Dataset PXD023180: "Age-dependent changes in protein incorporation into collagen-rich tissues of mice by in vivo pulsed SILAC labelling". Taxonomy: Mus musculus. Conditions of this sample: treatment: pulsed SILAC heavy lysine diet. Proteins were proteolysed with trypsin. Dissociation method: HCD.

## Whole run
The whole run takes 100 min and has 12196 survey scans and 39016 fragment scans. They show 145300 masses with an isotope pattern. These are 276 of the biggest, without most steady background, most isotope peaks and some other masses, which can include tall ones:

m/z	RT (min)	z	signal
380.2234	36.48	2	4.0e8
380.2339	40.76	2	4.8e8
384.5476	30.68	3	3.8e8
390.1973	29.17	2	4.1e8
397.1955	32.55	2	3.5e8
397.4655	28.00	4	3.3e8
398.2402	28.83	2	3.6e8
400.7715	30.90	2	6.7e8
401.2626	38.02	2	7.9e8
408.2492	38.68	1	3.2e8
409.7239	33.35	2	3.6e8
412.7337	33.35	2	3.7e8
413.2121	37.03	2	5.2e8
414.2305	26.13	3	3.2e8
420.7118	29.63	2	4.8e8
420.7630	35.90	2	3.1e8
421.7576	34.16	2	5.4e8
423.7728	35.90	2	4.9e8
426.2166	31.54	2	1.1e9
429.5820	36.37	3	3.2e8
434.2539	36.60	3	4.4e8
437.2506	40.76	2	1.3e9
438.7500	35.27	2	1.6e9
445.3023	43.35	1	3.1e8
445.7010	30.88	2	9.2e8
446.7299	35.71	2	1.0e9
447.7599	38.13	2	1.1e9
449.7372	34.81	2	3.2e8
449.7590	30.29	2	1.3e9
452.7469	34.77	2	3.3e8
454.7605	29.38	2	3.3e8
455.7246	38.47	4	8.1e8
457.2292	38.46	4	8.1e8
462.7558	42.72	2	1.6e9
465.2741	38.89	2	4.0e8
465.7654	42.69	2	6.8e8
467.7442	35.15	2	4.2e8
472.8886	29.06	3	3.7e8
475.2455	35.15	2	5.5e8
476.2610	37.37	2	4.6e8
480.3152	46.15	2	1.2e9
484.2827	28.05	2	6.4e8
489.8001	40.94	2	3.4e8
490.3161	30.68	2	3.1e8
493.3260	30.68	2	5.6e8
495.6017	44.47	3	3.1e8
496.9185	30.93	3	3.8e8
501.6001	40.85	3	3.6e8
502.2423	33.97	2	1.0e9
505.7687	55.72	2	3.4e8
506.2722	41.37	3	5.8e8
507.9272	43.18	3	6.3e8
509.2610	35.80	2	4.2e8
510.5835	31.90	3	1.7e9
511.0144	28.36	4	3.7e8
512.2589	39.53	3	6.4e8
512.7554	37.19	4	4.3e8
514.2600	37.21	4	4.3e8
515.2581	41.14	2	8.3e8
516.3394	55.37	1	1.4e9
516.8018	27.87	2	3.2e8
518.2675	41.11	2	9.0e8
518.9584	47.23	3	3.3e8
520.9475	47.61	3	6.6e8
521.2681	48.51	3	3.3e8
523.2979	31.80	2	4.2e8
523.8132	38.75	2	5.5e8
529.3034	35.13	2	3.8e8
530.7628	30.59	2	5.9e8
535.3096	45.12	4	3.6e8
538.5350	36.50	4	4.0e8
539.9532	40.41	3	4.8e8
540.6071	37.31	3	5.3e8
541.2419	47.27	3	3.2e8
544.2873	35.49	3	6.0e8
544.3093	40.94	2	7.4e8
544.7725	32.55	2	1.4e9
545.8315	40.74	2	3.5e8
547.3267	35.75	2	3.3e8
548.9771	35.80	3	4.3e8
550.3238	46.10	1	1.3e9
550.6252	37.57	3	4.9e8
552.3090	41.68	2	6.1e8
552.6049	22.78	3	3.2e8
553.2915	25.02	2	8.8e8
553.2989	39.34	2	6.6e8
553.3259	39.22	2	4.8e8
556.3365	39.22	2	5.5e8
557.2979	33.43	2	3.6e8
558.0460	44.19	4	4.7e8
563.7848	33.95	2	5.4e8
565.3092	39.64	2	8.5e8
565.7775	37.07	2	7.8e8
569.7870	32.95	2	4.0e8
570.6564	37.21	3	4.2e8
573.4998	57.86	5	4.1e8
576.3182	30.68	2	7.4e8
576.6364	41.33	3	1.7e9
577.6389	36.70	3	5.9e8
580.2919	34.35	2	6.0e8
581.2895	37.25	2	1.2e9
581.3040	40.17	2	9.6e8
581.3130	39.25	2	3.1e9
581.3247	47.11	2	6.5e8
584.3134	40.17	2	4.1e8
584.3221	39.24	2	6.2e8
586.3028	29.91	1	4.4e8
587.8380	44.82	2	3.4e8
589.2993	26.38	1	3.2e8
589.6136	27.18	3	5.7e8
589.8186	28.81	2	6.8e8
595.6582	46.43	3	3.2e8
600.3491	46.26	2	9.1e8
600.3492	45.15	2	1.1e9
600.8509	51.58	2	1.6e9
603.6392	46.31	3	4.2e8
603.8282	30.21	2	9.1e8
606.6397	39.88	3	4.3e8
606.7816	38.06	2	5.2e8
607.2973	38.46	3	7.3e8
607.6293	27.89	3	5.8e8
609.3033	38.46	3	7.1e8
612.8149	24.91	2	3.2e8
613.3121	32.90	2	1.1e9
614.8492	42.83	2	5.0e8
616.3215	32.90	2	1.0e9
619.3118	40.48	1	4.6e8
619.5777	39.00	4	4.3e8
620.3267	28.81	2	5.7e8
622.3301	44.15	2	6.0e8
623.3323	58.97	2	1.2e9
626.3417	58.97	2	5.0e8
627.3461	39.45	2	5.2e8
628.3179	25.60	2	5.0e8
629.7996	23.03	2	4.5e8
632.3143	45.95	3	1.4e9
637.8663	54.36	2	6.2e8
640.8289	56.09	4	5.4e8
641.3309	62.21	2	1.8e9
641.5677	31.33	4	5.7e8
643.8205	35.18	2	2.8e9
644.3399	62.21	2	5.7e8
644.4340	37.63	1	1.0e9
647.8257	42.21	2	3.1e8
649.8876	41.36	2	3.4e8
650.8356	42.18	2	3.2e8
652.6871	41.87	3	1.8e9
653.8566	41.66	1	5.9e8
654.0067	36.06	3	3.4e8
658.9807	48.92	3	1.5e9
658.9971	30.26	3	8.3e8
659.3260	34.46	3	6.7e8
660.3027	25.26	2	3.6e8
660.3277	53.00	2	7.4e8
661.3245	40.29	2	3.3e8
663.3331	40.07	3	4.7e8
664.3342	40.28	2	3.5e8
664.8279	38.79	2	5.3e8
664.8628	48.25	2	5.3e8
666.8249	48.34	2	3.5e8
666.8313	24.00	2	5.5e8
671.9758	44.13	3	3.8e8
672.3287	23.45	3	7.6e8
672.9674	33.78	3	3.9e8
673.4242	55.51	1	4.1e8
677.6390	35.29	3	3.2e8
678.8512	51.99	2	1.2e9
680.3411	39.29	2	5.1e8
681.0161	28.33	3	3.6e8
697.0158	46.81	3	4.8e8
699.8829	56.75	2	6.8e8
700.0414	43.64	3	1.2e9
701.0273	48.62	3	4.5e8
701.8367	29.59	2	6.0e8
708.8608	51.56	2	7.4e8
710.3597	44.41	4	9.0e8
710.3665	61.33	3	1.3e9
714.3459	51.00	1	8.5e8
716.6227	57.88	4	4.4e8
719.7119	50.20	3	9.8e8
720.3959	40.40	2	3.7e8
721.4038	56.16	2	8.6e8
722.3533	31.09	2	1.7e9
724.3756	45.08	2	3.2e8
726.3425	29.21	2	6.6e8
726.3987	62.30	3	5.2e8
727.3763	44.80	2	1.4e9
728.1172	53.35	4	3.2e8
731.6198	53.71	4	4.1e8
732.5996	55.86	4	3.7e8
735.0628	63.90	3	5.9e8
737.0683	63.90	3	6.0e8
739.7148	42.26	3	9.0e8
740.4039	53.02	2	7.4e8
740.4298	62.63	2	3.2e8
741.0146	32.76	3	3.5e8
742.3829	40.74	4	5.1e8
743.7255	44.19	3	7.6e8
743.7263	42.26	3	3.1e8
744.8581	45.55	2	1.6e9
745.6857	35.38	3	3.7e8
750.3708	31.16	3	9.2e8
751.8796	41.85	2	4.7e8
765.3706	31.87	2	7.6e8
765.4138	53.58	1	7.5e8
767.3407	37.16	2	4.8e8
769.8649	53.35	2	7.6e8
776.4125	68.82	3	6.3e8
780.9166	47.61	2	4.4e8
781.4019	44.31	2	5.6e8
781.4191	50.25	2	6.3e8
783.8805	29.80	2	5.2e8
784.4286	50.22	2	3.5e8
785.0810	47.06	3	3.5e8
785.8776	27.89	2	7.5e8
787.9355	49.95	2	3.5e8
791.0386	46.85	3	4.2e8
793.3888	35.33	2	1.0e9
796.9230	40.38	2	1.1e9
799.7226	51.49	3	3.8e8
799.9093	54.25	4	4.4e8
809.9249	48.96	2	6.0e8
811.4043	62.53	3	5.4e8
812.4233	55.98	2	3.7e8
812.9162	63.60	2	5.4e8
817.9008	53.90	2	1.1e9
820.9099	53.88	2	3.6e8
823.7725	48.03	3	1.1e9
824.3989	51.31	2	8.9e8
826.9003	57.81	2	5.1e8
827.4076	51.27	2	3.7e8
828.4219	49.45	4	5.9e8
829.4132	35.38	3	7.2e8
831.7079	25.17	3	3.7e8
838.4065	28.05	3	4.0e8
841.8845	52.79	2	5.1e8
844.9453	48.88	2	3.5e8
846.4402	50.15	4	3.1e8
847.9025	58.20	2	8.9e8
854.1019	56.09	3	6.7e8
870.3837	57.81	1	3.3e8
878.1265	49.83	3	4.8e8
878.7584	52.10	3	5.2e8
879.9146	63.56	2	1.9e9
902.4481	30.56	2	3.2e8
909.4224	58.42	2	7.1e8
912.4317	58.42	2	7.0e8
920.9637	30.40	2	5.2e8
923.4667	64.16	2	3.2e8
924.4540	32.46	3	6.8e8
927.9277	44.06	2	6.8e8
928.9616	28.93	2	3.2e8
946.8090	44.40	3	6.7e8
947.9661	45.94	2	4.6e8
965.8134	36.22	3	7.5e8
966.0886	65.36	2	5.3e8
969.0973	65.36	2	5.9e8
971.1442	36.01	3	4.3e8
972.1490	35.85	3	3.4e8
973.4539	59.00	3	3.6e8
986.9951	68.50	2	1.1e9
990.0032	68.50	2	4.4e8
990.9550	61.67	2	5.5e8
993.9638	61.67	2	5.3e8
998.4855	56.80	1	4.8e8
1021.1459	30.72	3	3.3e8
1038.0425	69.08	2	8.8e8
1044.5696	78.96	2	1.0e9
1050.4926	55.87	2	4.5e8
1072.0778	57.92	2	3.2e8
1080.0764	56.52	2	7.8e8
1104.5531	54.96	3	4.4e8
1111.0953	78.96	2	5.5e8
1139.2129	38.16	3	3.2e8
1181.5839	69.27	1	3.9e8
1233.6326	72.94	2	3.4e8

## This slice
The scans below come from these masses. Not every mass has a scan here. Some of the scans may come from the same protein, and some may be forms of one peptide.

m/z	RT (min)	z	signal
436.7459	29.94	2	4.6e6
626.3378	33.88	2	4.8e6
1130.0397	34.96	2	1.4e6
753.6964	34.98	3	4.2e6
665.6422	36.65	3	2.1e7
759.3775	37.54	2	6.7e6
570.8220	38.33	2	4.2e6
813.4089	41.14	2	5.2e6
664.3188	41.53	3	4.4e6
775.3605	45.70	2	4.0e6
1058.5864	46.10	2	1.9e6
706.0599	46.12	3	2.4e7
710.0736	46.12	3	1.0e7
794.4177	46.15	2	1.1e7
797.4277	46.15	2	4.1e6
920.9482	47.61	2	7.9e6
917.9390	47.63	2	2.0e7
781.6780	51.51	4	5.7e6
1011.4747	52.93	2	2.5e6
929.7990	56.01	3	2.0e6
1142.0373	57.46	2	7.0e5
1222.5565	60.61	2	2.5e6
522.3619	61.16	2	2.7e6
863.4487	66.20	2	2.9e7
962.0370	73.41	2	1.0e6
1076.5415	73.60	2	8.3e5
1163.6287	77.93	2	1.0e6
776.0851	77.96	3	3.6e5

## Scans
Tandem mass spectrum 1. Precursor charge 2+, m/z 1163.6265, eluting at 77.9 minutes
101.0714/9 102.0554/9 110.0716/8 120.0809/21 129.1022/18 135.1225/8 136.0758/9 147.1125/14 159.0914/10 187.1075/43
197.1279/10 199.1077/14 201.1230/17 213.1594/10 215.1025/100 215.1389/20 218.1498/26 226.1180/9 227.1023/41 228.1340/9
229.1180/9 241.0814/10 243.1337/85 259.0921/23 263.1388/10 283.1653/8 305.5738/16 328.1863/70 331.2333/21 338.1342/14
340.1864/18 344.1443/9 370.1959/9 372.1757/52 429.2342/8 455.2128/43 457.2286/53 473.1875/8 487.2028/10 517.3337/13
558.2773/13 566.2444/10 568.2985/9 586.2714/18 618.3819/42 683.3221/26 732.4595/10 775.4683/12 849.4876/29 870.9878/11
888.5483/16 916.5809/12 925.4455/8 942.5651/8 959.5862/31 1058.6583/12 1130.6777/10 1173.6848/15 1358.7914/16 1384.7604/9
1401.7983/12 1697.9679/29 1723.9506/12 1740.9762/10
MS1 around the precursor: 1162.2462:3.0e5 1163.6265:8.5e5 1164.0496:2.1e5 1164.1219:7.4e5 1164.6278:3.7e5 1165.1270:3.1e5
Explained peaks: 147.11 y1; 218.15 y2; 331.23 y3; 517.33 y5; 618.38 y6; 775.47 y7; 888.55 y8; 959.59 y9; 1058.66 y10; 1173.68 y11; 1401.80 y13; 1740.98 y16; 870.99 y16²⁺; 215.10 b2; 328.19 b3; 457.23 b4; 586.27 b5; 683.32 b6; 925.45 b8; 129.10 y1-H2O; 201.12 y2-NH3; 942.57 y9-NH3; 1384.76 y13-NH3; 1723.95 y16-NH3; 187.11 a2; 429.23 a4; 558.28 a5; 199.11 EP-CO internal; 213.16 VL internal; 215.14 LE-CO internal; 227.10 EP internal; 229.12 ID internal; 241.08 EE-H2O internal; 243.13 LE internal; 259.09 EE internal; 340.19 PEI internal; 344.14 DLD internal; 372.18 LEE internal; 455.21 PEID internal; 568.30 PEIDL internal; 102.06 immonium E
Rank 1: DVLEEPEIDLDVALR(cit)TSVIAK
ID confidence: 90%
Other possibilities: none

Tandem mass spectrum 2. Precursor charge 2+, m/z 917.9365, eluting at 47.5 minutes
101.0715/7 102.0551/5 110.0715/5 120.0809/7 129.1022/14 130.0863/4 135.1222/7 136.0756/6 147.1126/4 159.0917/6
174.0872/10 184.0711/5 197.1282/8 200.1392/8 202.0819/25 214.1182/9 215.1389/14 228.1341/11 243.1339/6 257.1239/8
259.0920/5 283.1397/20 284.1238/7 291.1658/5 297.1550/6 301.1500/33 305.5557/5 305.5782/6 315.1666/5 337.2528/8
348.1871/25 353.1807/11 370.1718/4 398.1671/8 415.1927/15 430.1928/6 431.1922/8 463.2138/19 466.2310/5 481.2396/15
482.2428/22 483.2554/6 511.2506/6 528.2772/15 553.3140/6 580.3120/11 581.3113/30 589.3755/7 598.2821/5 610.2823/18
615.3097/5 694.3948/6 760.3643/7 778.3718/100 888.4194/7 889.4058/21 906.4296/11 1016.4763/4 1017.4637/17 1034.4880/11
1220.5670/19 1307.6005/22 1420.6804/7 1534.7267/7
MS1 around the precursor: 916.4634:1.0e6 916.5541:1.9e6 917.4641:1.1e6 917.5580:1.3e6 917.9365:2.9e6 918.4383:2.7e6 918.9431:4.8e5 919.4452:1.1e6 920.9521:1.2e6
Explained peaks: 147.11 y1; 291.17 y3; 348.19 y4; 463.21 y5; 610.28 y6; 778.37 y8; 906.43 y9; 1034.49 y10; 1220.57 y11; 1307.60 y12; 1420.68 y13; 1534.73 y14; 202.08 b2; 301.15 b3; 415.19 b4; 528.28 b5; 615.31 b6; 129.10 y1-H2O; 130.09 y1-NH3; 760.36 y8-H2O; 888.42 y9-H2O; 889.41 y9-NH3; 1016.48 y10-H2O; 1017.46 y10-NH3; 184.07 b2-H2O; 283.14 b3-H2O; 284.12 b3-NH3; 398.17 b4-NH3; 511.25 b5-NH3; 598.28 b6-NH3; 174.09 a2; 200.14 NL-CO internal; 214.12 VN internal; 228.13 NL internal; 257.12 QQ internal; 297.16 QPA internal; 315.17 NLS internal; 431.19 PAFD internal; 101.07 immonium Q; 120.08 immonium F; 159.09 immonium W
Rank 1: NSVNLSWQQPAFDGGSK
ID confidence: 99%
Other possibilities: none

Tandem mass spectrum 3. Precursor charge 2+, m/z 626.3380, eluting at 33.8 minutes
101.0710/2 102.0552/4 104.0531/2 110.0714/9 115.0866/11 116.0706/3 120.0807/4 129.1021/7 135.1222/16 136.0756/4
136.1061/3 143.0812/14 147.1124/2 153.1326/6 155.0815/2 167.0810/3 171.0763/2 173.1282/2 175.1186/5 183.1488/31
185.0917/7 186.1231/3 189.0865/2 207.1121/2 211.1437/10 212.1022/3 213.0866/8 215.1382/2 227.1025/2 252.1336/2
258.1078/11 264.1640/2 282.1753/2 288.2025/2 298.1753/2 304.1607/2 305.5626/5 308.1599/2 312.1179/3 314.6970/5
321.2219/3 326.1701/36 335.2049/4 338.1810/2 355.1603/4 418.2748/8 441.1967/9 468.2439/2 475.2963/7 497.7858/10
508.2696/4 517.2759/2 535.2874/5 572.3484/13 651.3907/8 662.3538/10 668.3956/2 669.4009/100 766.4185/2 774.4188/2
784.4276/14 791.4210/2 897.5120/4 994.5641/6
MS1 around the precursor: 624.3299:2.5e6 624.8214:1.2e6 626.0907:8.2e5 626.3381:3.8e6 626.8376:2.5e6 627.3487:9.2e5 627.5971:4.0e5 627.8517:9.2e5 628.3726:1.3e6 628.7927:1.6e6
Explained peaks: 153.13 y1; 321.22 y3; 418.27 y4; 475.30 y5; 572.35 y6; 669.40 y7; 335.20 y7²⁺; 784.43 y8; 897.51 y9; 994.56 y10; 497.79 y10²⁺; 143.08 b2; 258.11 b3; 355.16 b4; 468.24 b5; 135.12 y1-H2O; 136.11 y1-NH3; 766.42 y8-H2O; 115.09 a2; 155.08 PG internal; 183.15 PI-CO internal; 185.09 DP-CO internal; 211.14 PI internal; 213.09 DP internal; 252.13 PPG internal; 326.17 DPI internal; 441.20 DPID internal; 517.28 PPGPPA internal
Rank 1: AADPIDPPGPPAK(+6)
ID confidence: 99%
Other possibilities: none

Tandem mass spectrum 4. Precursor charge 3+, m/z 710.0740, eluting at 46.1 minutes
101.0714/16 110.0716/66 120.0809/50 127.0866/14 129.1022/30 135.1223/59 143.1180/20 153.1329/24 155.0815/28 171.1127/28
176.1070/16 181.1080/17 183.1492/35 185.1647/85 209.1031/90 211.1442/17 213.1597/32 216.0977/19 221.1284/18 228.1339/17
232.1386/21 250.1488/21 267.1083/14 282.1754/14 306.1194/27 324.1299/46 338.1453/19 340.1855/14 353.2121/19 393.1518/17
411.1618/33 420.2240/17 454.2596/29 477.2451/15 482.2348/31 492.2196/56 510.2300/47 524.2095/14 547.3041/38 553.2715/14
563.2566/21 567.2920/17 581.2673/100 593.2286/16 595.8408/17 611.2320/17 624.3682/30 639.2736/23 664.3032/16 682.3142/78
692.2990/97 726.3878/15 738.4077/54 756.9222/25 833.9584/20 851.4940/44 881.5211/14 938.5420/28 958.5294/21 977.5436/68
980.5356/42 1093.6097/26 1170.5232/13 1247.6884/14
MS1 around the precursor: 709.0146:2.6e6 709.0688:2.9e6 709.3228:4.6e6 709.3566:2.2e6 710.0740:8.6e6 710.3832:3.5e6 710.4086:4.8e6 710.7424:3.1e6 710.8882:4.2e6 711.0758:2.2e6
Explained peaks: 153.13 y1; 282.18 y2; 353.21 y3; 454.26 y4; 624.37 y6; 738.41 y7; 851.49 y8; 980.54 y9; 1093.61 y10; 595.84 y11²⁺; 1247.69 y12; 756.92 y15²⁺; 833.96 y17²⁺; 958.53 y19²⁺; 213.16 b2; 881.52 b9; 938.54 b10; 135.12 y1-H2O; 185.16 a2; 340.19 PLE internal; 420.22 PGPPA internal; 477.25 PGPPAG internal
Rank 1: VLDK(+6)PGPPAGPLEINGLTAEK(+6)
ID confidence: 99%
Other possibilities: none

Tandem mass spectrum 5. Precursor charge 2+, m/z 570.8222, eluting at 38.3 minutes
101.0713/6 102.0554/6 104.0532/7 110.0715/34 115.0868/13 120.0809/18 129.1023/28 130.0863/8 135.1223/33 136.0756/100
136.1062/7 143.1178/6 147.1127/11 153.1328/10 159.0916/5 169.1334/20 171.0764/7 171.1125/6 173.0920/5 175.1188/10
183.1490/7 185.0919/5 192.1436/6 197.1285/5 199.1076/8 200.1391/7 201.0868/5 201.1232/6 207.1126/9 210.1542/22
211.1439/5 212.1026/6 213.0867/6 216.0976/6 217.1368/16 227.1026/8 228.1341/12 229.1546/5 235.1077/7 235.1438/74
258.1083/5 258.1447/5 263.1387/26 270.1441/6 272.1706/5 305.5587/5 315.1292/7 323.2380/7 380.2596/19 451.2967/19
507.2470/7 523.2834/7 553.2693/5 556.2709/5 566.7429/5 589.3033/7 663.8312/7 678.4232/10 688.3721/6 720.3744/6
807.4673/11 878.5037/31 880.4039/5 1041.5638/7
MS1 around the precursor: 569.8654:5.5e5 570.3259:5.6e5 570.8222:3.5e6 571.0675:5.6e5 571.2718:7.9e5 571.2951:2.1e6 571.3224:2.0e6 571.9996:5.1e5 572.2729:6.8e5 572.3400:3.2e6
Explained peaks: 153.13 y1; 210.15 y2; 323.24 y3; 380.26 y4; 451.30 y5; 678.42 y7; 807.47 y8; 878.50 y9; 1041.56 y10; 263.14 b2; 135.12 y1-H2O; 136.11 y1-NH3; 192.14 y2-H2O; 235.14 a2; 143.12 GI-CO internal; 171.11 GI internal; 173.09 AE-CO internal; 200.14 NI-CO internal; 201.09 AE internal; 207.11 YA-CO internal; 228.13 NI internal; 235.11 YA internal; 315.13 AEN internal; 102.06 immonium E; 136.08 immonium Y
Rank 1: VYAENIAGIGK(+6)
ID confidence: 99%
Other possibilities: none

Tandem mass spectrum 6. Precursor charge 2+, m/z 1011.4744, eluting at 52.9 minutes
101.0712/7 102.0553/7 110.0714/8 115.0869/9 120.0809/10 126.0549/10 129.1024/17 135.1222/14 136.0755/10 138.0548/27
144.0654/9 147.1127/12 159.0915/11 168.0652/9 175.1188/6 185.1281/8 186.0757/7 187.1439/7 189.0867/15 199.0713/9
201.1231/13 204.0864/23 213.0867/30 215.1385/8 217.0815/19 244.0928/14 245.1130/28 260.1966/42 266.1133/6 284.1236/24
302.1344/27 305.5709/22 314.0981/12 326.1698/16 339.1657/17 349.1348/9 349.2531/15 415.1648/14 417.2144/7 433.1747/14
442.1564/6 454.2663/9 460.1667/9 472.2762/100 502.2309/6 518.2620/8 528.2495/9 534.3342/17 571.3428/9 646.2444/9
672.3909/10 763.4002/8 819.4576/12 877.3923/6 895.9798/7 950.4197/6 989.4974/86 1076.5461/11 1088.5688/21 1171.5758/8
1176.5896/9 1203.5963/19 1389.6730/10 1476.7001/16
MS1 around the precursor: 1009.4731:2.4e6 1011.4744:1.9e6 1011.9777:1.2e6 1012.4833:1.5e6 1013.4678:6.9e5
Explained peaks: 349.25 y3; 534.33 y6; 763.40 y8; 989.50 y10; 1088.57 y11; 1203.60 y12; 1389.67 y13; 1476.70 y14; 302.13 b3; 433.17 b4; 135.12 y1-H2O; 213.09 b2-H2O; 284.12 b3-H2O; 415.16 b4-H2O; 528.25 b5-H2O; 102.06 a1; 326.17 VPE internal; 417.21 TAML internal; 502.23 LSWD internal; 159.09 immonium W
Rank 1: ETAMLSWDVPENDGGAPVK(+6)
ID confidence: 90%
Other possibilities: none

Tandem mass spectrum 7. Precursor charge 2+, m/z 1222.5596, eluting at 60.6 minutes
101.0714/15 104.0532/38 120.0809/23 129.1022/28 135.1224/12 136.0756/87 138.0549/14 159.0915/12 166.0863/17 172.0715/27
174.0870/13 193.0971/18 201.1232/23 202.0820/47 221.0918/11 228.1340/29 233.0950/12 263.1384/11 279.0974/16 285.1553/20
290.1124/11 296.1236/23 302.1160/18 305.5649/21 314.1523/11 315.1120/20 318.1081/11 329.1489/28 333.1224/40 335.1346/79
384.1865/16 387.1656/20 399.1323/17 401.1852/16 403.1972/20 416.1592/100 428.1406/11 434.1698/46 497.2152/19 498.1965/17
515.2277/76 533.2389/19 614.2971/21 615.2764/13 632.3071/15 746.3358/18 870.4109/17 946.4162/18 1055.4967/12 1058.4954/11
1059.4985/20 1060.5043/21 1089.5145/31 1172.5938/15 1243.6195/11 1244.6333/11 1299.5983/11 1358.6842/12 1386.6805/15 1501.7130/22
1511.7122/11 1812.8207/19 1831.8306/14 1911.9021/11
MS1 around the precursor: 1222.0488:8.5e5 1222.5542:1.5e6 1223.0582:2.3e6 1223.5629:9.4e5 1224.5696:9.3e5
Explained peaks: 166.09 y1; 329.15 y2; 1511.71 y14; 1812.82 y16; 1911.90 y17; 202.08 b2; 333.12 b3; 434.17 b4; 533.24 b5; 632.31 b6; 1089.51 b9; 1386.68 b12; 1501.71 b13; 1831.83 b17; 1058.50 b20²⁺; 315.11 b3-H2O; 416.16 b4-H2O; 515.23 b5-H2O; 614.30 b6-H2O; 615.28 b6-NH3; 174.09 a2; 1358.68 a12; 172.07 NG internal; 193.10 GY-CO internal; 201.12 TV internal; 221.09 GY internal; 228.13 IN internal; 233.10 MT internal; 285.16 ING internal; 302.12 WD internal; 335.13 NGY internal; 401.19 VWD internal; 104.05 immonium M; 120.08 immonium F; 136.08 immonium Y; 159.09 immonium W
Rank 1: NSMTVVWDRPTVDGGSEINGYF
ID confidence: 99%
Other possibilities: none

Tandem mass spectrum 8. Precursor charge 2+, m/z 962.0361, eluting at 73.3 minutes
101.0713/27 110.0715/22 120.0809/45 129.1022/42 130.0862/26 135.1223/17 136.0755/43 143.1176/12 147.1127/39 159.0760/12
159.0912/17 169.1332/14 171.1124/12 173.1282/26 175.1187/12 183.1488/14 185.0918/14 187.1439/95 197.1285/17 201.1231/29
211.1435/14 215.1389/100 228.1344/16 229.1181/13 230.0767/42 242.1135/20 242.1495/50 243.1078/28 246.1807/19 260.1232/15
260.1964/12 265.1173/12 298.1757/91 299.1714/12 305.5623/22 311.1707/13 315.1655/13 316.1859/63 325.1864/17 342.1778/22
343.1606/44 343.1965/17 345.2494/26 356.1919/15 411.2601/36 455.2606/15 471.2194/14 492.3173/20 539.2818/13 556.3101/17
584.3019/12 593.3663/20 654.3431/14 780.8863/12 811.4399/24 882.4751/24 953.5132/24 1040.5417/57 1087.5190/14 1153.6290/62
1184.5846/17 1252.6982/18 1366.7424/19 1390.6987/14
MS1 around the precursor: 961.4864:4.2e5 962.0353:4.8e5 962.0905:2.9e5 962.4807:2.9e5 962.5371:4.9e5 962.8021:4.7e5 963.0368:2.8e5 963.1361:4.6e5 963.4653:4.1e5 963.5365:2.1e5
Explained peaks: 147.11 y1; 246.18 y2; 345.25 y3; 492.32 y4; 593.37 y5; 811.44 y7; 882.48 y8; 953.51 y9; 1040.54 y10; 1153.63 y11; 1252.70 y12; 1366.74 y13; 215.14 b2; 316.19 b3; 129.10 y1-H2O; 130.09 y1-NH3; 197.13 b2-H2O; 298.18 b3-H2O; 411.26 b4-H2O; 654.34 b6-NH3; 187.14 a2; 159.08 SA internal; 173.13 LS-CO internal; 201.12 LS internal; 242.15 IQ internal; 243.11 QN internal; 325.19 TIQ-H2O internal; 342.18 QNV internal; 343.20 TIQ internal; 356.19 IQN internal; 455.26 IQNV internal; 101.07 immonium Q; 120.08 immonium F
Rank 1: TLTIQNVLSAASMTFVVK
ID confidence: 99%
Other possibilities: none

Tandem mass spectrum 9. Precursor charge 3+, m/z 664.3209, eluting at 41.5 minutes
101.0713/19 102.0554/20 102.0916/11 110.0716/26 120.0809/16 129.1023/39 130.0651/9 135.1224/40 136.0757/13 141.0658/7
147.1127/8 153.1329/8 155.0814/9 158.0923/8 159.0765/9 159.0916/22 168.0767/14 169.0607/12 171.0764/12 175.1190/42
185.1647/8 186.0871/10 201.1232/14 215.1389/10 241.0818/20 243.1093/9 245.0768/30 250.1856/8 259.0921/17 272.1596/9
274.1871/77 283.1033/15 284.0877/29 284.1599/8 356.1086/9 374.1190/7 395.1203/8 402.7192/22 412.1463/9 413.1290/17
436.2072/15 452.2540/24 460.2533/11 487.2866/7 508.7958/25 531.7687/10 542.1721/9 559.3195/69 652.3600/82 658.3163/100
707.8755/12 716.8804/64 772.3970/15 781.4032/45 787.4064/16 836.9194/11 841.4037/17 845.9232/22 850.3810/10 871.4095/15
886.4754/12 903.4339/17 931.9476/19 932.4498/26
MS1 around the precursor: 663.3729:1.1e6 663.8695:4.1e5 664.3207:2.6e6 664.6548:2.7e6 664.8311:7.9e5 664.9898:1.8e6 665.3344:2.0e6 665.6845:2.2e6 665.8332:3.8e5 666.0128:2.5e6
Explained peaks: 175.12 y1; 274.19 y2; 460.25 y4; 402.72 y7²⁺; 452.25 y8²⁺; 508.80 y9²⁺; 559.32 y10²⁺; 652.36 y11²⁺; 716.88 y12²⁺; 781.40 y13²⁺; 845.92 y14²⁺; 903.43 y15²⁺; 931.95 y16²⁺; 186.09 b2; 787.41 y7-NH3; 886.48 y8-NH3; 707.88 y12-H2O²⁺; 772.40 y13-H2O²⁺; 836.92 y14-H2O²⁺; 168.08 b2-H2O; 169.06 b2-NH3; 283.10 b3-H2O; 284.09 b3-NH3; 412.15 b4-H2O; 413.13 b4-NH3; 542.17 b5-NH3; 850.38 b15-H2O²⁺; 101.07 a1; 158.09 a2; 658.32 prec-H2O³⁺; 215.14 TI internal; 241.08 EE-H2O internal; 245.08 DE internal; 259.09 EE internal; 356.11 DEE-H2O internal; 374.12 DEE internal; 102.06 immonium E; 159.09 immonium W; 932.45 y16²⁺ iso1
Rank 1: QGDEEEWTIVSTRGEVR
ID confidence: 99%
Other possibilities: none

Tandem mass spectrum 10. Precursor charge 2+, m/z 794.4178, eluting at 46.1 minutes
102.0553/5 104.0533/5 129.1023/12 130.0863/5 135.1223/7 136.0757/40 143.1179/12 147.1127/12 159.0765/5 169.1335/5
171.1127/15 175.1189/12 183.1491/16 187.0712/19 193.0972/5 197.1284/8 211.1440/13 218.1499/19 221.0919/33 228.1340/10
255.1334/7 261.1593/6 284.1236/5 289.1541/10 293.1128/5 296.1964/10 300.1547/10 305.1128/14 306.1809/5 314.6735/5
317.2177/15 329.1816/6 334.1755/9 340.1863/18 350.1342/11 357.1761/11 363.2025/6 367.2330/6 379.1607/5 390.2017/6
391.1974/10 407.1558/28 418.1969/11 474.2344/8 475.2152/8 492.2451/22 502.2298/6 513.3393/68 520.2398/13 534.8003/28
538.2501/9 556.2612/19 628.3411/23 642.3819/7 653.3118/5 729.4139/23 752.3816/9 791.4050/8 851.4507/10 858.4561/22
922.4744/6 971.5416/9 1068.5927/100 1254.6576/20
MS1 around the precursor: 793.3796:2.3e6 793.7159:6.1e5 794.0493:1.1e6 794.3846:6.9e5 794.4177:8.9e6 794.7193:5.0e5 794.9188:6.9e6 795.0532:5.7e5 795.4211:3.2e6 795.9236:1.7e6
Explained peaks: 147.11 y1; 218.15 y2; 317.22 y3; 513.34 y5; 642.38 y6; 729.41 y7; 858.46 y8; 971.54 y9; 1068.59 y10; 534.80 y10²⁺; 1254.66 y12; 221.09 b2; 334.18 b3; 391.20 b4; 520.24 b5; 129.10 y1-H2O; 130.09 y1-NH3; 502.23 b5-H2O; 193.10 a2; 306.18 a3; 363.20 a4; 492.25 a5; 143.12 GI-CO internal; 159.08 GE-CO internal; 169.13 PV-CO internal; 171.11 GI internal; 183.15 PL-CO internal; 187.07 GE internal; 197.13 PV internal; 211.14 PL internal; 228.13 GIG internal; 284.12 GEP internal; 296.20 PVV internal; 300.15 IGE internal; 340.19 EPL internal; 357.18 GIGE internal; 367.23 PVVA internal; 556.26 PLESE internal; 653.31 PLESEP internal; 102.06 immonium E; 136.08 immonium Y
Rank 1: YGIGEPLESEPVVAK
ID confidence: 99%
Other possibilities: none

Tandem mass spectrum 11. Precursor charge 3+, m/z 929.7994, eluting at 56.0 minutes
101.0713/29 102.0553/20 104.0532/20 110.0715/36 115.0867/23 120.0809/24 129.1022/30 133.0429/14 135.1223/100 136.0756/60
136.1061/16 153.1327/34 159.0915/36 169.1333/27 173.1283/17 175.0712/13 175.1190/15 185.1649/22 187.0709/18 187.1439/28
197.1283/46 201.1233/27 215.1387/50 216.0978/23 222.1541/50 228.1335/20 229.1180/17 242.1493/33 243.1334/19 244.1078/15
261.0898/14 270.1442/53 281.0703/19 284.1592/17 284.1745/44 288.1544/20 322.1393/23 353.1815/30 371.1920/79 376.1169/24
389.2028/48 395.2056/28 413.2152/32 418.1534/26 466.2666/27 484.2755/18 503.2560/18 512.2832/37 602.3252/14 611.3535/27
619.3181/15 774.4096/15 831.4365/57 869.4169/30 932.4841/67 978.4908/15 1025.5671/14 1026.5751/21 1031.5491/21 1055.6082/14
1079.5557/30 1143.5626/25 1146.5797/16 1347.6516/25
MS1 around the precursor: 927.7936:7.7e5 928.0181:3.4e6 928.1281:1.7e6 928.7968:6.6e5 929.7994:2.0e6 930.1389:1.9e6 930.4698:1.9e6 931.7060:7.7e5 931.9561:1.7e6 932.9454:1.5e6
Explained peaks: 153.13 y1; 284.17 y2; 413.22 y3; 512.28 y4; 611.35 y5; 774.41 y6; 831.44 y7; 932.48 y8; 1031.55 y9; 1146.58 y10; 1347.65 y13; 978.49 y18²⁺; 1143.56 y21²⁺; 175.07 b2; 288.15 b3; 389.20 b4; 135.12 y1-H2O; 136.11 y1-NH3; 395.21 y3-H2O; 270.14 b3-H2O; 371.19 b4-H2O; 484.28 b5-H2O; 169.13 PV-CO internal; 173.13 SI-CO internal; 187.14 IT-CO internal; 197.13 PV internal; 201.12 SI internal; 215.14 IT internal; 222.15 SK(+6) internal; 229.12 VE internal; 244.11 GW internal; 261.09 EM internal; 322.14 TGY internal; 102.06 immonium E; 104.05 immonium M; 136.08 immonium Y; 159.09 immonium W
Rank 1: SSITLGWSK(+6)PVYDGGSDVTGYVVEMK(+6)
ID confidence: 99%
Other possibilities: none

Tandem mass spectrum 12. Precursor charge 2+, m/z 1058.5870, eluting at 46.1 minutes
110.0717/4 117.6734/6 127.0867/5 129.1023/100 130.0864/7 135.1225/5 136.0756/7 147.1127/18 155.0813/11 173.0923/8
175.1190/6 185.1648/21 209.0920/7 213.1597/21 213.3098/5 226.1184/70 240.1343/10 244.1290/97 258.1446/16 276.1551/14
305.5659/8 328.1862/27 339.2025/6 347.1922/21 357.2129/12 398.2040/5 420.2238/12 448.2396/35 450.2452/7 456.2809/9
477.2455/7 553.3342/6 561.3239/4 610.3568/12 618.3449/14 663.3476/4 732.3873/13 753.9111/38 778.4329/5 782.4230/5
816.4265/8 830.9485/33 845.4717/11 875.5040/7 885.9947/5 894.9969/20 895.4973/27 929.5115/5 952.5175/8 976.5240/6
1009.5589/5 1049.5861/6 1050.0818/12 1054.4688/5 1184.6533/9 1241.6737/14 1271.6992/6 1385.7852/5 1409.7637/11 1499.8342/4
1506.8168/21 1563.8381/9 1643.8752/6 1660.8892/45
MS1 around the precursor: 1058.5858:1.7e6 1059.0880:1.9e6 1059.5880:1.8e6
Explained peaks: 147.11 y1; 276.16 y2; 347.19 y3; 448.24 y4; 561.32 y5; 618.34 y6; 732.39 y7; 845.47 y8; 1184.65 y11; 1241.67 y12; 1409.76 y14; 1506.82 y15; 753.91 y15²⁺; 1563.84 y16; 782.42 y16²⁺; 1660.89 y17; 830.95 y17²⁺; 895.00 y18²⁺; 952.52 y19²⁺; 213.16 b2; 328.19 b3; 456.28 b4; 553.33 b5; 610.36 b6; 875.50 b9; 1271.70 b13; 778.43 b16²⁺; 129.10 y1-H2O; 130.09 y1-NH3; 258.14 y2-H2O; 1643.88 y17-NH3; 885.99 y18-H2O²⁺; 976.52 b20-H2O²⁺; 185.16 a2; 1049.59 prec-H2O²⁺; 1050.08 prec-NH3²⁺; 127.09 PG-CO internal; 155.08 PG internal; 173.09 TA internal; 226.12 PAG internal; 244.13 DK internal; 339.20 AGPL internal; 357.21 LDK internal; 398.20 DKPG internal; 420.22 PGPPA internal; 477.25 PGPPAG internal; 895.50 y18²⁺ iso1
Rank 1: VLDKPGPPAGPLEINGLTAEK
ID confidence: 99%
Other possibilities: none

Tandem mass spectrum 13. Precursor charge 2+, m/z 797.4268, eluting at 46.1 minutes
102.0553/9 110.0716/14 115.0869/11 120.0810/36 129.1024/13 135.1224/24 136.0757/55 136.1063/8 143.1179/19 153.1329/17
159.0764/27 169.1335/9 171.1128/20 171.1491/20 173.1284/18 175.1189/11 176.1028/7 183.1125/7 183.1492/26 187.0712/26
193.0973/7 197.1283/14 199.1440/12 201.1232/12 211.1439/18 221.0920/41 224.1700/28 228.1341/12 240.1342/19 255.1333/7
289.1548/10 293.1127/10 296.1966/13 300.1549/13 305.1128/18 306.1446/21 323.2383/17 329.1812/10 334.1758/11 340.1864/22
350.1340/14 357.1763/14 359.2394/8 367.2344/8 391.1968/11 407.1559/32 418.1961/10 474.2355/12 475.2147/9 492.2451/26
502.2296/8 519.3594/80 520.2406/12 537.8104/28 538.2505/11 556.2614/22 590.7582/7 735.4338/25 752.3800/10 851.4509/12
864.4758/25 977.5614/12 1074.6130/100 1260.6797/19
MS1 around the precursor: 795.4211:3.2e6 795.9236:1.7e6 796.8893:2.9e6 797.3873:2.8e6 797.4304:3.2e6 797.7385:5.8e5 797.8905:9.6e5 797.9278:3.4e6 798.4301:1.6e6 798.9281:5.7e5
Compared with scan 10, the neutral mass is about 6.02 Da heavier. The peaks in common include scan 10's b2, b3, b4 and b5. Moved by the same mass: that scan's y1 to 153.13, y2 to 224.17, y3 to 323.24, y5 to 519.36, y7 to 735.43.
Explained peaks: 153.13 y1; 224.17 y2; 323.24 y3; 519.36 y5; 735.43 y7; 864.48 y8; 977.56 y9; 1074.61 y10; 537.81 y10²⁺; 1260.68 y12; 221.09 b2; 334.18 b3; 391.20 b4; 520.24 b5; 135.12 y1-H2O; 136.11 y1-NH3; 502.23 b5-H2O; 193.10 a2; 492.25 a5; 143.12 GI-CO internal; 159.08 GE-CO internal; 169.13 PV-CO internal; 171.11 GI internal; 171.15 VV-CO internal; 183.15 PL-CO internal; 187.07 GE internal; 197.13 PV internal; 199.14 VV internal; 211.14 PL internal; 228.13 GIG internal; 296.20 PVV internal; 300.15 IGE internal; 340.19 EPL internal; 357.18 GIGE internal; 367.23 PVVA internal; 556.26 PLESE internal; 102.06 immonium E; 136.08 immonium Y
Rank 1: YGIGEPLESEPVVAK(+6)
ID confidence: 99%
Other possibilities: none

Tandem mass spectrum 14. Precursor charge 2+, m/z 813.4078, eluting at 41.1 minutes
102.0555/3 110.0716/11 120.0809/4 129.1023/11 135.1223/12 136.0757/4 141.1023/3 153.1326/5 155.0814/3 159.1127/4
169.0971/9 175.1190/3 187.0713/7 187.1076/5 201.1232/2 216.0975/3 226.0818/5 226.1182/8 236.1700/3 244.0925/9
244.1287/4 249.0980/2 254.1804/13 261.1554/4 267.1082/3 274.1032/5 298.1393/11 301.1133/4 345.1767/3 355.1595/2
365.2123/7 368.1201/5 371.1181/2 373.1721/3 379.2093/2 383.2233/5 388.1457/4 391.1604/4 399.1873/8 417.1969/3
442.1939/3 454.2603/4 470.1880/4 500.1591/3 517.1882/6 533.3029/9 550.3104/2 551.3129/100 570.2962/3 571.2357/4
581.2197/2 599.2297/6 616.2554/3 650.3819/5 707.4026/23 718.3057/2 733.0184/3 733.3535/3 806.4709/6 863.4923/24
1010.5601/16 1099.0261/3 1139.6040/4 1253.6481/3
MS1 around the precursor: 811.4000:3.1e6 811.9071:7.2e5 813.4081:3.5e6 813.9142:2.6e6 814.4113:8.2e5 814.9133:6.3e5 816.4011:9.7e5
Explained peaks: 153.13 y1; 254.18 y2; 383.22 y3; 454.26 y4; 551.31 y5; 650.38 y6; 707.40 y7; 806.47 y8; 863.49 y9; 1010.56 y10; 1139.60 y11; 1253.65 y12; 187.11 b2; 244.13 b3; 373.17 b4; 616.26 b6; 135.12 y1-H2O; 236.17 y2-H2O; 365.21 y3-H2O; 533.30 y5-H2O; 169.10 b2-H2O; 226.12 b3-H2O; 355.16 b4-H2O; 470.19 b5-NH3; 599.23 b6-NH3; 159.11 a2; 345.18 a4; 187.07 GE internal; 216.10 EN-CO internal; 226.08 EN-H2O internal; 244.09 EN internal; 274.10 SGE internal; 298.14 PAE internal; 301.11 GEN internal; 388.15 SGEN internal; 391.16 NEF internal; 399.19 PAET internal; 102.06 immonium E; 120.08 immonium F
Rank 1: VSGENEFGVGVPAETK(+6)
ID confidence: 99%
Other possibilities: none

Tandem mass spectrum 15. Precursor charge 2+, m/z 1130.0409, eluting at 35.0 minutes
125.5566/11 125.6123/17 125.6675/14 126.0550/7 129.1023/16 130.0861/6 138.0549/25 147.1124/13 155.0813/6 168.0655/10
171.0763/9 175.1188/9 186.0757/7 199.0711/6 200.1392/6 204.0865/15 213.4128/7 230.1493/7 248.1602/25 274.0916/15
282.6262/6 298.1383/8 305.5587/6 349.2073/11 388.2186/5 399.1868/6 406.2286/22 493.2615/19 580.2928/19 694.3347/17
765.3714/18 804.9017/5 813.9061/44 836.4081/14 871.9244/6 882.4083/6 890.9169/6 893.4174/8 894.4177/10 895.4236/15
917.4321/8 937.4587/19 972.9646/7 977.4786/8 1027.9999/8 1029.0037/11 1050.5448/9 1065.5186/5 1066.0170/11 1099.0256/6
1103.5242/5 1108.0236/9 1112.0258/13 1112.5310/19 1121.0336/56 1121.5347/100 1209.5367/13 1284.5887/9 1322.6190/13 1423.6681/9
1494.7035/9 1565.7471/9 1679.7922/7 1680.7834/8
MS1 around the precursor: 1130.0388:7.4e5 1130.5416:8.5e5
Explained peaks: 147.11 y1; 248.16 y2; 349.21 y3; 406.23 y4; 493.26 y5; 580.29 y6; 694.33 y7; 765.37 y8; 836.41 y9; 937.46 y10; 1050.54 y11; 813.91 y16²⁺; 1065.52 y21²⁺; 917.43 b9; 1209.54 b11; 1322.62 b12; 1423.67 b13; 1494.70 b14; 1565.75 b15; 1679.79 b16; 129.10 y1-H2O; 130.09 y1-NH3; 230.15 y2-H2O; 388.22 y4-H2O; 804.90 y16-H2O²⁺; 199.07 b2-H2O; 298.14 b3-H2O; 399.19 b4-H2O; 1121.03 prec-H2O²⁺; 1121.53 prec-NH3²⁺; 1066.02 y21²⁺ iso1; 1680.78 b16 iso1
Rank 1: ESVTTDAGRYEITAANSSGTTK
ID confidence: 99%
Other possibilities: none

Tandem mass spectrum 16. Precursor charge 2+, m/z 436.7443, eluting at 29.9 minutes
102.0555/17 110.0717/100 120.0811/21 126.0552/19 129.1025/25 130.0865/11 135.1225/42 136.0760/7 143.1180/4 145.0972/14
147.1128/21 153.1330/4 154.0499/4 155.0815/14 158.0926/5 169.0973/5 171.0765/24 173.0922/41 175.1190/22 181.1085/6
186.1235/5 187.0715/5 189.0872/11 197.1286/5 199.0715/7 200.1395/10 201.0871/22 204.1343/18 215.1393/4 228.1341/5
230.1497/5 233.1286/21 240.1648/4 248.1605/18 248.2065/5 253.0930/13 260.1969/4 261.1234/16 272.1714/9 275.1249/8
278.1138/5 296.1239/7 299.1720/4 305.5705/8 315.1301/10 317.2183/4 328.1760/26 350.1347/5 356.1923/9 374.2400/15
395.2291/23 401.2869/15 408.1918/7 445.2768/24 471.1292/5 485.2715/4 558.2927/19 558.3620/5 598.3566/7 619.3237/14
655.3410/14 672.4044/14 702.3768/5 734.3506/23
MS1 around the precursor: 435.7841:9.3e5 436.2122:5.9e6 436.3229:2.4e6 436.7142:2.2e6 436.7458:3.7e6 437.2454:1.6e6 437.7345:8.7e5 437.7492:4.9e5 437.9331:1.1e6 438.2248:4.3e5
Explained peaks: 147.11 y1; 204.13 y2; 317.22 y3; 374.24 y4; 445.28 y5; 558.36 y6; 672.40 y7; 201.09 b2; 315.13 b3; 129.10 y1-H2O; 130.09 y1-NH3; 186.12 y2-H2O; 173.09 a2; 228.13 GIG internal; 299.17 NIA internal; 356.19 NIAG internal; 102.06 immonium E
Rank 1: AENIAGIGK
ID confidence: 99%
Other possibilities: none

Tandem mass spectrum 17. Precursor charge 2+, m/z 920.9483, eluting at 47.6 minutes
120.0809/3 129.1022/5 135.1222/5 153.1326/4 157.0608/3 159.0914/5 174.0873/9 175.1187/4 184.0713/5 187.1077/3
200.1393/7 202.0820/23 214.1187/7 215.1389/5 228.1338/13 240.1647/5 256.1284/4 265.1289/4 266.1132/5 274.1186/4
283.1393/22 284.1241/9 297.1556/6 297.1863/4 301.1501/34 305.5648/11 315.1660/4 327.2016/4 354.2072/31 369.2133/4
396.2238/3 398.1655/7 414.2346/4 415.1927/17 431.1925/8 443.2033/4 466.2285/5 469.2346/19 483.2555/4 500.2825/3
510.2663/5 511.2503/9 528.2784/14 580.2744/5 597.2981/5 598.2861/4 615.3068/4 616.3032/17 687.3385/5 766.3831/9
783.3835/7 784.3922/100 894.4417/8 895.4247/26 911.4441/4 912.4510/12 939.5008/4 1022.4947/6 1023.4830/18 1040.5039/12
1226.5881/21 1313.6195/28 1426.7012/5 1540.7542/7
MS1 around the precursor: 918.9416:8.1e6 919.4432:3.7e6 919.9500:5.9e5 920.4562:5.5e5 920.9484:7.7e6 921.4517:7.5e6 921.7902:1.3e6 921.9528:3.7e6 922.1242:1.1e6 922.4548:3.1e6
Against scan 2, the neutral mass is about 6.02 Da heavier. The peaks in common include that scan's b2, b3, b4, b5 and b6. Shifted by that mass: scan 2's y1 to 153.13, y3 to 297.19, y4 to 354.21, y5 to 469.23, y6 to 616.30.
Explained peaks: 153.13 y1; 240.16 y2; 297.19 y3; 354.21 y4; 469.23 y5; 616.30 y6; 687.34 y7; 784.39 y8; 912.45 y9; 1040.50 y10; 1226.59 y11; 1313.62 y12; 1426.70 y13; 1540.75 y14; 202.08 b2; 301.15 b3; 415.19 b4; 528.28 b5; 615.31 b6; 135.12 y1-H2O; 766.38 y8-H2O; 894.44 y9-H2O; 895.42 y9-NH3; 1022.49 y10-H2O; 1023.48 y10-NH3; 184.07 b2-H2O; 283.14 b3-H2O; 284.12 b3-NH3; 398.17 b4-NH3; 510.27 b5-H2O; 511.25 b5-NH3; 597.30 b6-H2O; 598.29 b6-NH3; 783.38 b7-H2O; 911.44 b8-H2O; 174.09 a2; 500.28 a5; 187.11 SV internal; 200.14 NL-CO internal; 214.12 VN internal; 228.13 NL internal; 274.12 SW internal; 297.16 QPA internal; 315.17 NLS internal; 327.20 VNL internal; 414.23 SVNL internal; 431.19 PAFD internal; 443.20 WQQ internal; 120.08 immonium F; 159.09 immonium W
Rank 1: NSVNLSWQQPAFDGGSK(+6)
ID confidence: 99%
Other possibilities: none

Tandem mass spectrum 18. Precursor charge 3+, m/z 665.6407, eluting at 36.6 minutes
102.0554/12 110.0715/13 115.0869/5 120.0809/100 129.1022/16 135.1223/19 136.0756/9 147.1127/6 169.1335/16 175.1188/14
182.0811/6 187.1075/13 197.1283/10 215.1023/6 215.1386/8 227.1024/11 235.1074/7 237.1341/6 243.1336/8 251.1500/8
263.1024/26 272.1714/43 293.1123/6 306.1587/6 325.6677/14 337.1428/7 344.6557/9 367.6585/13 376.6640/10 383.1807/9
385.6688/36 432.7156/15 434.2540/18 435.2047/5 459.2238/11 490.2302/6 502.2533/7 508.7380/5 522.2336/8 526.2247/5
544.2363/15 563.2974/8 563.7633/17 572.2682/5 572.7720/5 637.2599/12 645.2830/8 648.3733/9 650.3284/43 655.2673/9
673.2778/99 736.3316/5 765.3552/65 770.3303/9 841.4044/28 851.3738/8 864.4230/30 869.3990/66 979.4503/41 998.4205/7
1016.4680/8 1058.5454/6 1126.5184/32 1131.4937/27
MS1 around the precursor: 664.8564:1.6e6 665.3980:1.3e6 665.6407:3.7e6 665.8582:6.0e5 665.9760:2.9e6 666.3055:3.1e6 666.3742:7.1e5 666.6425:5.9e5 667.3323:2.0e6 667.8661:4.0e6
Explained peaks: 147.11 y1; 434.25 y3; 563.30 y4; 650.33 y5; 325.67 y5²⁺; 765.36 y6; 383.18 y6²⁺; 864.42 y7; 432.72 y7²⁺; 979.45 y8; 490.23 y8²⁺; 1126.52 y9; 563.76 y9²⁺; 544.24 b4; 673.28 b5; 337.14 b5²⁺; 770.33 b6; 385.67 b6²⁺; 869.40 b7; 435.20 b7²⁺; 1016.47 b8; 508.74 b8²⁺; 1131.49 b9; 129.10 y1-H2O; 526.22 b4-H2O; 655.27 b5-H2O; 376.66 b6-H2O²⁺; 102.06 a1; 645.28 a5; 841.40 a7; 169.13 PV-CO internal; 187.11 DV-CO internal; 197.13 PV internal; 215.10 DV internal; 227.10 EP internal; 235.11 FD-CO internal; 263.10 FD internal; 459.22 PVFD internal; 120.08 immonium F
Rank 1: EREEEPVFDVDSEMRK
ID confidence: 99%
Other possibilities: none

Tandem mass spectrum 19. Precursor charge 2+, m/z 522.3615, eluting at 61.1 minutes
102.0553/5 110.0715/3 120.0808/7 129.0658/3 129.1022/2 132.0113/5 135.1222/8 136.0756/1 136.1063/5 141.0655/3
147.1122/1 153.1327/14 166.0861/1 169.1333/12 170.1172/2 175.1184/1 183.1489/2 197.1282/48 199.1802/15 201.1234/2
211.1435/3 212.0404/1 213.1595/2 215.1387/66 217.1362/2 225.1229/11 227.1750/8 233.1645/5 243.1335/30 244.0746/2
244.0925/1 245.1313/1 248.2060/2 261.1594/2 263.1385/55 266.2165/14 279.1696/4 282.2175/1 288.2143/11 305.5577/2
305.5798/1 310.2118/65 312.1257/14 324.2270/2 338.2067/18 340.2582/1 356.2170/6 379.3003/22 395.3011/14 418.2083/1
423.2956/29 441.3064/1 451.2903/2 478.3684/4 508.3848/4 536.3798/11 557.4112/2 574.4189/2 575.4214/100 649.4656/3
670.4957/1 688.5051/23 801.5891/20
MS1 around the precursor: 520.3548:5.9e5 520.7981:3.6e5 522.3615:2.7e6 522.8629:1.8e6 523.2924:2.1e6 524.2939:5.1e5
Explained peaks: 153.13 y1; 266.22 y2; 379.30 y3; 478.37 y4; 575.42 y5; 288.21 y5²⁺; 688.51 y6; 801.59 y7; 243.13 b2; 356.22 b3; 135.12 y1-H2O; 136.11 y1-NH3; 248.21 y2-H2O; 225.12 b2-H2O; 338.21 b3-H2O; 451.29 b4-H2O; 102.06 a1; 215.14 a2; 169.13 PV-CO internal; 183.15 LP-CO internal; 197.13 PV internal; 199.18 LL-CO internal; 211.14 LP internal; 213.16 VL internal; 227.18 LL internal; 310.21 LPV internal; 324.23 LLP internal; 340.26 LLL internal; 423.30 LLPV internal
Rank 1: ELLLPVLIK(+6)
ID confidence: 99%
Other possibilities: none

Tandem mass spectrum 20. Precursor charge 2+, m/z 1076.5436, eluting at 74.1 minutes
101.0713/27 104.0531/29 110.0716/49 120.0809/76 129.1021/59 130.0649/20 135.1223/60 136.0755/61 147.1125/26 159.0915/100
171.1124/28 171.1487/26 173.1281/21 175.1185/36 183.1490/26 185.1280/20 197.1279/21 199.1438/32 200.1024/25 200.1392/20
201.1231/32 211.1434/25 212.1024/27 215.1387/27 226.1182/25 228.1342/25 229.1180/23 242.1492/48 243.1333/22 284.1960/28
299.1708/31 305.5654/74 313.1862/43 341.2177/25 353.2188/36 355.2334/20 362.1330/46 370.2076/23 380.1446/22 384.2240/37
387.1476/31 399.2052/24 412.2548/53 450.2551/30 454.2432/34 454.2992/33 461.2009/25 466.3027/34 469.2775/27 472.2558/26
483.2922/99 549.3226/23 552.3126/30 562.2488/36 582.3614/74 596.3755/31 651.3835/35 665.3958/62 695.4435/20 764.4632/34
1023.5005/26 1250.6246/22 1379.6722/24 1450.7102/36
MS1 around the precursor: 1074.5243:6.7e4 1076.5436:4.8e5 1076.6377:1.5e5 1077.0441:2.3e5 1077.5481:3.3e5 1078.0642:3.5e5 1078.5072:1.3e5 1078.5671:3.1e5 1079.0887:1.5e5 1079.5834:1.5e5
Explained peaks: 147.11 y1; 450.26 y4; 549.32 y5; 1023.50 y9; 1250.62 y11; 1379.67 y12; 1450.71 y13; 199.14 b2; 472.26 b4; 129.10 y1-H2O; 454.24 b4-H2O; 171.15 a2; 104.05 immonium M; 159.09 immonium W
Rank 1: VVWSMVAENLEECIVTTTK
ID confidence: 90%
Other possibilities: none

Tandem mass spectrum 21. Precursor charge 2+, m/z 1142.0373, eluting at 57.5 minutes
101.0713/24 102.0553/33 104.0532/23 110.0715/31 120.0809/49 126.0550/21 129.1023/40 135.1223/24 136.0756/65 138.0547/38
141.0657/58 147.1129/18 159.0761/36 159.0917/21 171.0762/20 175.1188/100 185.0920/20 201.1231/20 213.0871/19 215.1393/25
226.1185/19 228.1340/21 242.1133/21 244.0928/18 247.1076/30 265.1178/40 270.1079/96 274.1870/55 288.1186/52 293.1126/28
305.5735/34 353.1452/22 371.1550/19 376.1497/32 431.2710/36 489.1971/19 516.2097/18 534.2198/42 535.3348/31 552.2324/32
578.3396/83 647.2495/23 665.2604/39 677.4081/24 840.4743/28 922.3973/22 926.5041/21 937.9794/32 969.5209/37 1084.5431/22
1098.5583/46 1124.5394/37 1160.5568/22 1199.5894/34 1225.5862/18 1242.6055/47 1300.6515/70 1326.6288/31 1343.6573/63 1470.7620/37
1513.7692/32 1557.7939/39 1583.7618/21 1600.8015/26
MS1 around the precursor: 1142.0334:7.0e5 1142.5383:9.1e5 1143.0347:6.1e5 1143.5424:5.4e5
Explained peaks: 175.12 y1; 274.19 y2; 431.27 y3; 578.34 y4; 677.41 y5; 840.47 y6; 969.52 y7; 1084.54 y8; 1242.61 y10; 1343.66 y11; 1513.77 y13; 1600.80 y14; 159.08 b2; 288.12 b3; 552.23 b5; 1124.54 y9-NH3; 1225.59 y10-NH3; 1326.63 y11-NH3; 1583.76 y14-NH3; 141.07 b2-H2O; 270.11 b3-H2O; 534.22 b5-H2O; 665.26 b6-H2O; 922.40 b9-H2O; 215.14 LT internal; 247.11 YT-H2O internal; 265.12 YT internal; 293.11 EY internal; 102.06 immonium E; 104.05 immonium M; 120.08 immonium F; 136.08 immonium Y
Rank 1: GTEYTMSGLTTGDEYVFR(cit)VR
ID confidence: 90%
Other possibilities: none

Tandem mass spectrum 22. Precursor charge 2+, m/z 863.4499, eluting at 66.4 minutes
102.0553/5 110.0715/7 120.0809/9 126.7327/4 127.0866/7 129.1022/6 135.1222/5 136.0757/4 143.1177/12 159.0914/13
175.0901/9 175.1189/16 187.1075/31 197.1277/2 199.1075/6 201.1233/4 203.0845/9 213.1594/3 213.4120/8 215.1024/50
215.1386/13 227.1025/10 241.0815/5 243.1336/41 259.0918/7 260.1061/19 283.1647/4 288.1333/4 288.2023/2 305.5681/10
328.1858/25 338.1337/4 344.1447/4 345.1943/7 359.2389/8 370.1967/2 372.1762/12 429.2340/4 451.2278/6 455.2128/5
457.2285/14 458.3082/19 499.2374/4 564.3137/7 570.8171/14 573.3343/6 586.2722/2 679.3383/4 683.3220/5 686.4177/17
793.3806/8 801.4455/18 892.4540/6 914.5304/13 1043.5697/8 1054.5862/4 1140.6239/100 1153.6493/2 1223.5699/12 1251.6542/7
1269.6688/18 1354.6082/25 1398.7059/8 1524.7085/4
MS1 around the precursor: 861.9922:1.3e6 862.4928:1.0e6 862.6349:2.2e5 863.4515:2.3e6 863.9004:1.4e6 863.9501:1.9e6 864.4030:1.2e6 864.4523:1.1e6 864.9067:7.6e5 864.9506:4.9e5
Relative to scan 1, the neutral mass is about 600.35 Da lighter. The peaks in common include scan 1's b2, b3, b4, b5 and b6. Moved by the same mass: that scan's y7 to 175.12 (y1 here), y8 to 288.20 (y2 here), y9 to 359.24 (y3 here), y10 to 458.31 (y4 here), y11 to 573.33 (y5 here).
Explained peaks: 175.12 y1; 288.20 y2; 359.24 y3; 458.31 y4; 573.33 y5; 686.42 y6; 801.45 y7; 914.53 y8; 1043.57 y9; 1140.62 y10; 570.82 y10²⁺; 1269.67 y11; 1398.71 y12; 215.10 b2; 328.19 b3; 457.23 b4; 586.27 b5; 683.32 b6; 1251.65 y11-H2O; 187.11 a2; 429.23 a4; 199.11 EP-CO internal; 213.16 VL internal; 215.14 LE-CO internal; 227.10 EP internal; 241.08 EE-H2O internal; 243.13 LE internal; 259.09 EE internal; 344.14 DLD internal; 372.18 LEE internal; 455.21 PEID internal; 102.06 immonium E
Rank 1: DVLEEPEIDLDVALR
ID confidence: 99%
Other possibilities: none

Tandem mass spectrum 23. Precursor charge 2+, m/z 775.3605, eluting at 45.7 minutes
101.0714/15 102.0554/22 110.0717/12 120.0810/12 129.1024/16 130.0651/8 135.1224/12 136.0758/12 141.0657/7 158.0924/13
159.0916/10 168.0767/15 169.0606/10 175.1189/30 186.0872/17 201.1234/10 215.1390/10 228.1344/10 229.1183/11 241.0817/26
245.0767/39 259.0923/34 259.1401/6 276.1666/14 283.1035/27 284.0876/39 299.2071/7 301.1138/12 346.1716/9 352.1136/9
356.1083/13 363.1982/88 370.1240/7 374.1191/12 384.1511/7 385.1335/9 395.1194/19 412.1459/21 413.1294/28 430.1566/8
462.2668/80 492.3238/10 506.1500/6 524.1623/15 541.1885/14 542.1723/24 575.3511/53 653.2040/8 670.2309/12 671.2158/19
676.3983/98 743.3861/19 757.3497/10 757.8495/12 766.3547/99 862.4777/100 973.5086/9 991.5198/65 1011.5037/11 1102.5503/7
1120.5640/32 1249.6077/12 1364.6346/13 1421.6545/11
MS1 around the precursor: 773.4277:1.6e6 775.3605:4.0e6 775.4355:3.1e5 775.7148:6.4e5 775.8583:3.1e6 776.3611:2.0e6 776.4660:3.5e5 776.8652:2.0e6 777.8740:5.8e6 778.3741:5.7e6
Explained peaks: 175.12 y1; 276.17 y2; 363.20 y3; 462.27 y4; 575.35 y5; 676.40 y6; 862.48 y7; 991.52 y8; 1120.56 y9; 1249.61 y10; 1364.63 y11; 1421.65 y12; 186.09 b2; 301.11 b3; 430.16 b4; 259.14 y2-NH3; 346.17 y3-NH3; 973.51 y8-H2O; 1102.55 y9-H2O; 168.08 b2-H2O; 169.06 b2-NH3; 283.10 b3-H2O; 284.09 b3-NH3; 412.15 b4-H2O; 413.13 b4-NH3; 541.19 b5-H2O; 542.17 b5-NH3; 670.23 b6-H2O; 671.22 b6-NH3; 101.07 a1; 158.09 a2; 766.35 prec-H2O²⁺; 215.14 TI internal; 241.08 EE-H2O internal; 245.08 DE internal; 259.09 EE internal; 356.11 DEE-H2O internal; 374.12 DEE internal; 102.06 immonium E; 159.09 immonium W
Rank 1: QGDEEEWTIVSTR
ID confidence: 99%
Other possibilities: none

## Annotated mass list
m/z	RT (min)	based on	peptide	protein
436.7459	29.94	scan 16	AENIAGIGK	Ttn
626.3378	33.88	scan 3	AADPIDPPGPPAK(+6)	Ttn
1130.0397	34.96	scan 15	ESVTTDAGRYEITAANSSGTTK	Ttn
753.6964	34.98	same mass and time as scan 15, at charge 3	ESVTTDAGRYEITAANSSGTTK	Ttn
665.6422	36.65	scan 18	EREEEPVFDVDSEMRK	Ttn
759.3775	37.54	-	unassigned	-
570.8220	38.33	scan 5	VYAENIAGIGK(+6)	Ttn
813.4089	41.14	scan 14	VSGENEFGVGVPAETK(+6)	Ttn
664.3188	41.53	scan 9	QGDEEEWTIVSTRGEVR	Ttn
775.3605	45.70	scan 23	QGDEEEWTIVSTR	Ttn
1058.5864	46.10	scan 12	VLDKPGPPAGPLEINGLTAEK	Ttn
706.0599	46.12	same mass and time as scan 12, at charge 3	VLDKPGPPAGPLEINGLTAEK	Ttn
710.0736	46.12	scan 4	VLDK(+6)PGPPAGPLEINGLTAEK(+6)	Ttn
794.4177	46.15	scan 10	YGIGEPLESEPVVAK	Ttn
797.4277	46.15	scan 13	YGIGEPLESEPVVAK(+6)	Ttn
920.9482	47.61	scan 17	NSVNLSWQQPAFDGGSK(+6)	Ttn
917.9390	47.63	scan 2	NSVNLSWQQPAFDGGSK	Ttn
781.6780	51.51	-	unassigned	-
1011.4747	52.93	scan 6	ETAMLSWDVPENDGGAPVK(+6)	Ttn
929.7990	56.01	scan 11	SSITLGWSK(+6)PVYDGGSDVTGYVVEMK(+6)	Ttn
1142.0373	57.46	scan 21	GTEYTMSGLTTGDEYVFR(cit)VR	Ttn
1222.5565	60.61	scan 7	NSMTVVWDRPTVDGGSEINGYF	Ttn
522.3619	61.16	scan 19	ELLLPVLIK(+6)	Ttn
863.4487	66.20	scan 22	DVLEEPEIDLDVALR	Ttn
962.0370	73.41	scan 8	TLTIQNVLSAASMTFVVK	Ttn
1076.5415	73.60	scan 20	VVWSMVAENLEECIVTTTK	Ttn
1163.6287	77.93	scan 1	DVLEEPEIDLDVALR(cit)TSVIAK	Ttn
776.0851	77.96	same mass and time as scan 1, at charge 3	DVLEEPEIDLDVALR(cit)TSVIAK	Ttn

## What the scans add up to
- Scans 1, 2, 3, 4, 5, 6, 7, 8, 9, 10, 11, 12, 13, 14, 15, 16, 17, 18, 19, 20, 21, 22 and 23: 20 peptides of Titin (Ttn, A2ASS6). These scans cover residues 27450-27460, 27668-27688, 27928-27947, 27968-27983, 28045-28062, 28081-28099, 28140-28155, 28249-28257, 28327-28348, 28571-28587, 28800-28818, 28835-28849, 28869-28890, 28949-28961, 28970-29012 and 29053-29073 of its 35213 residues.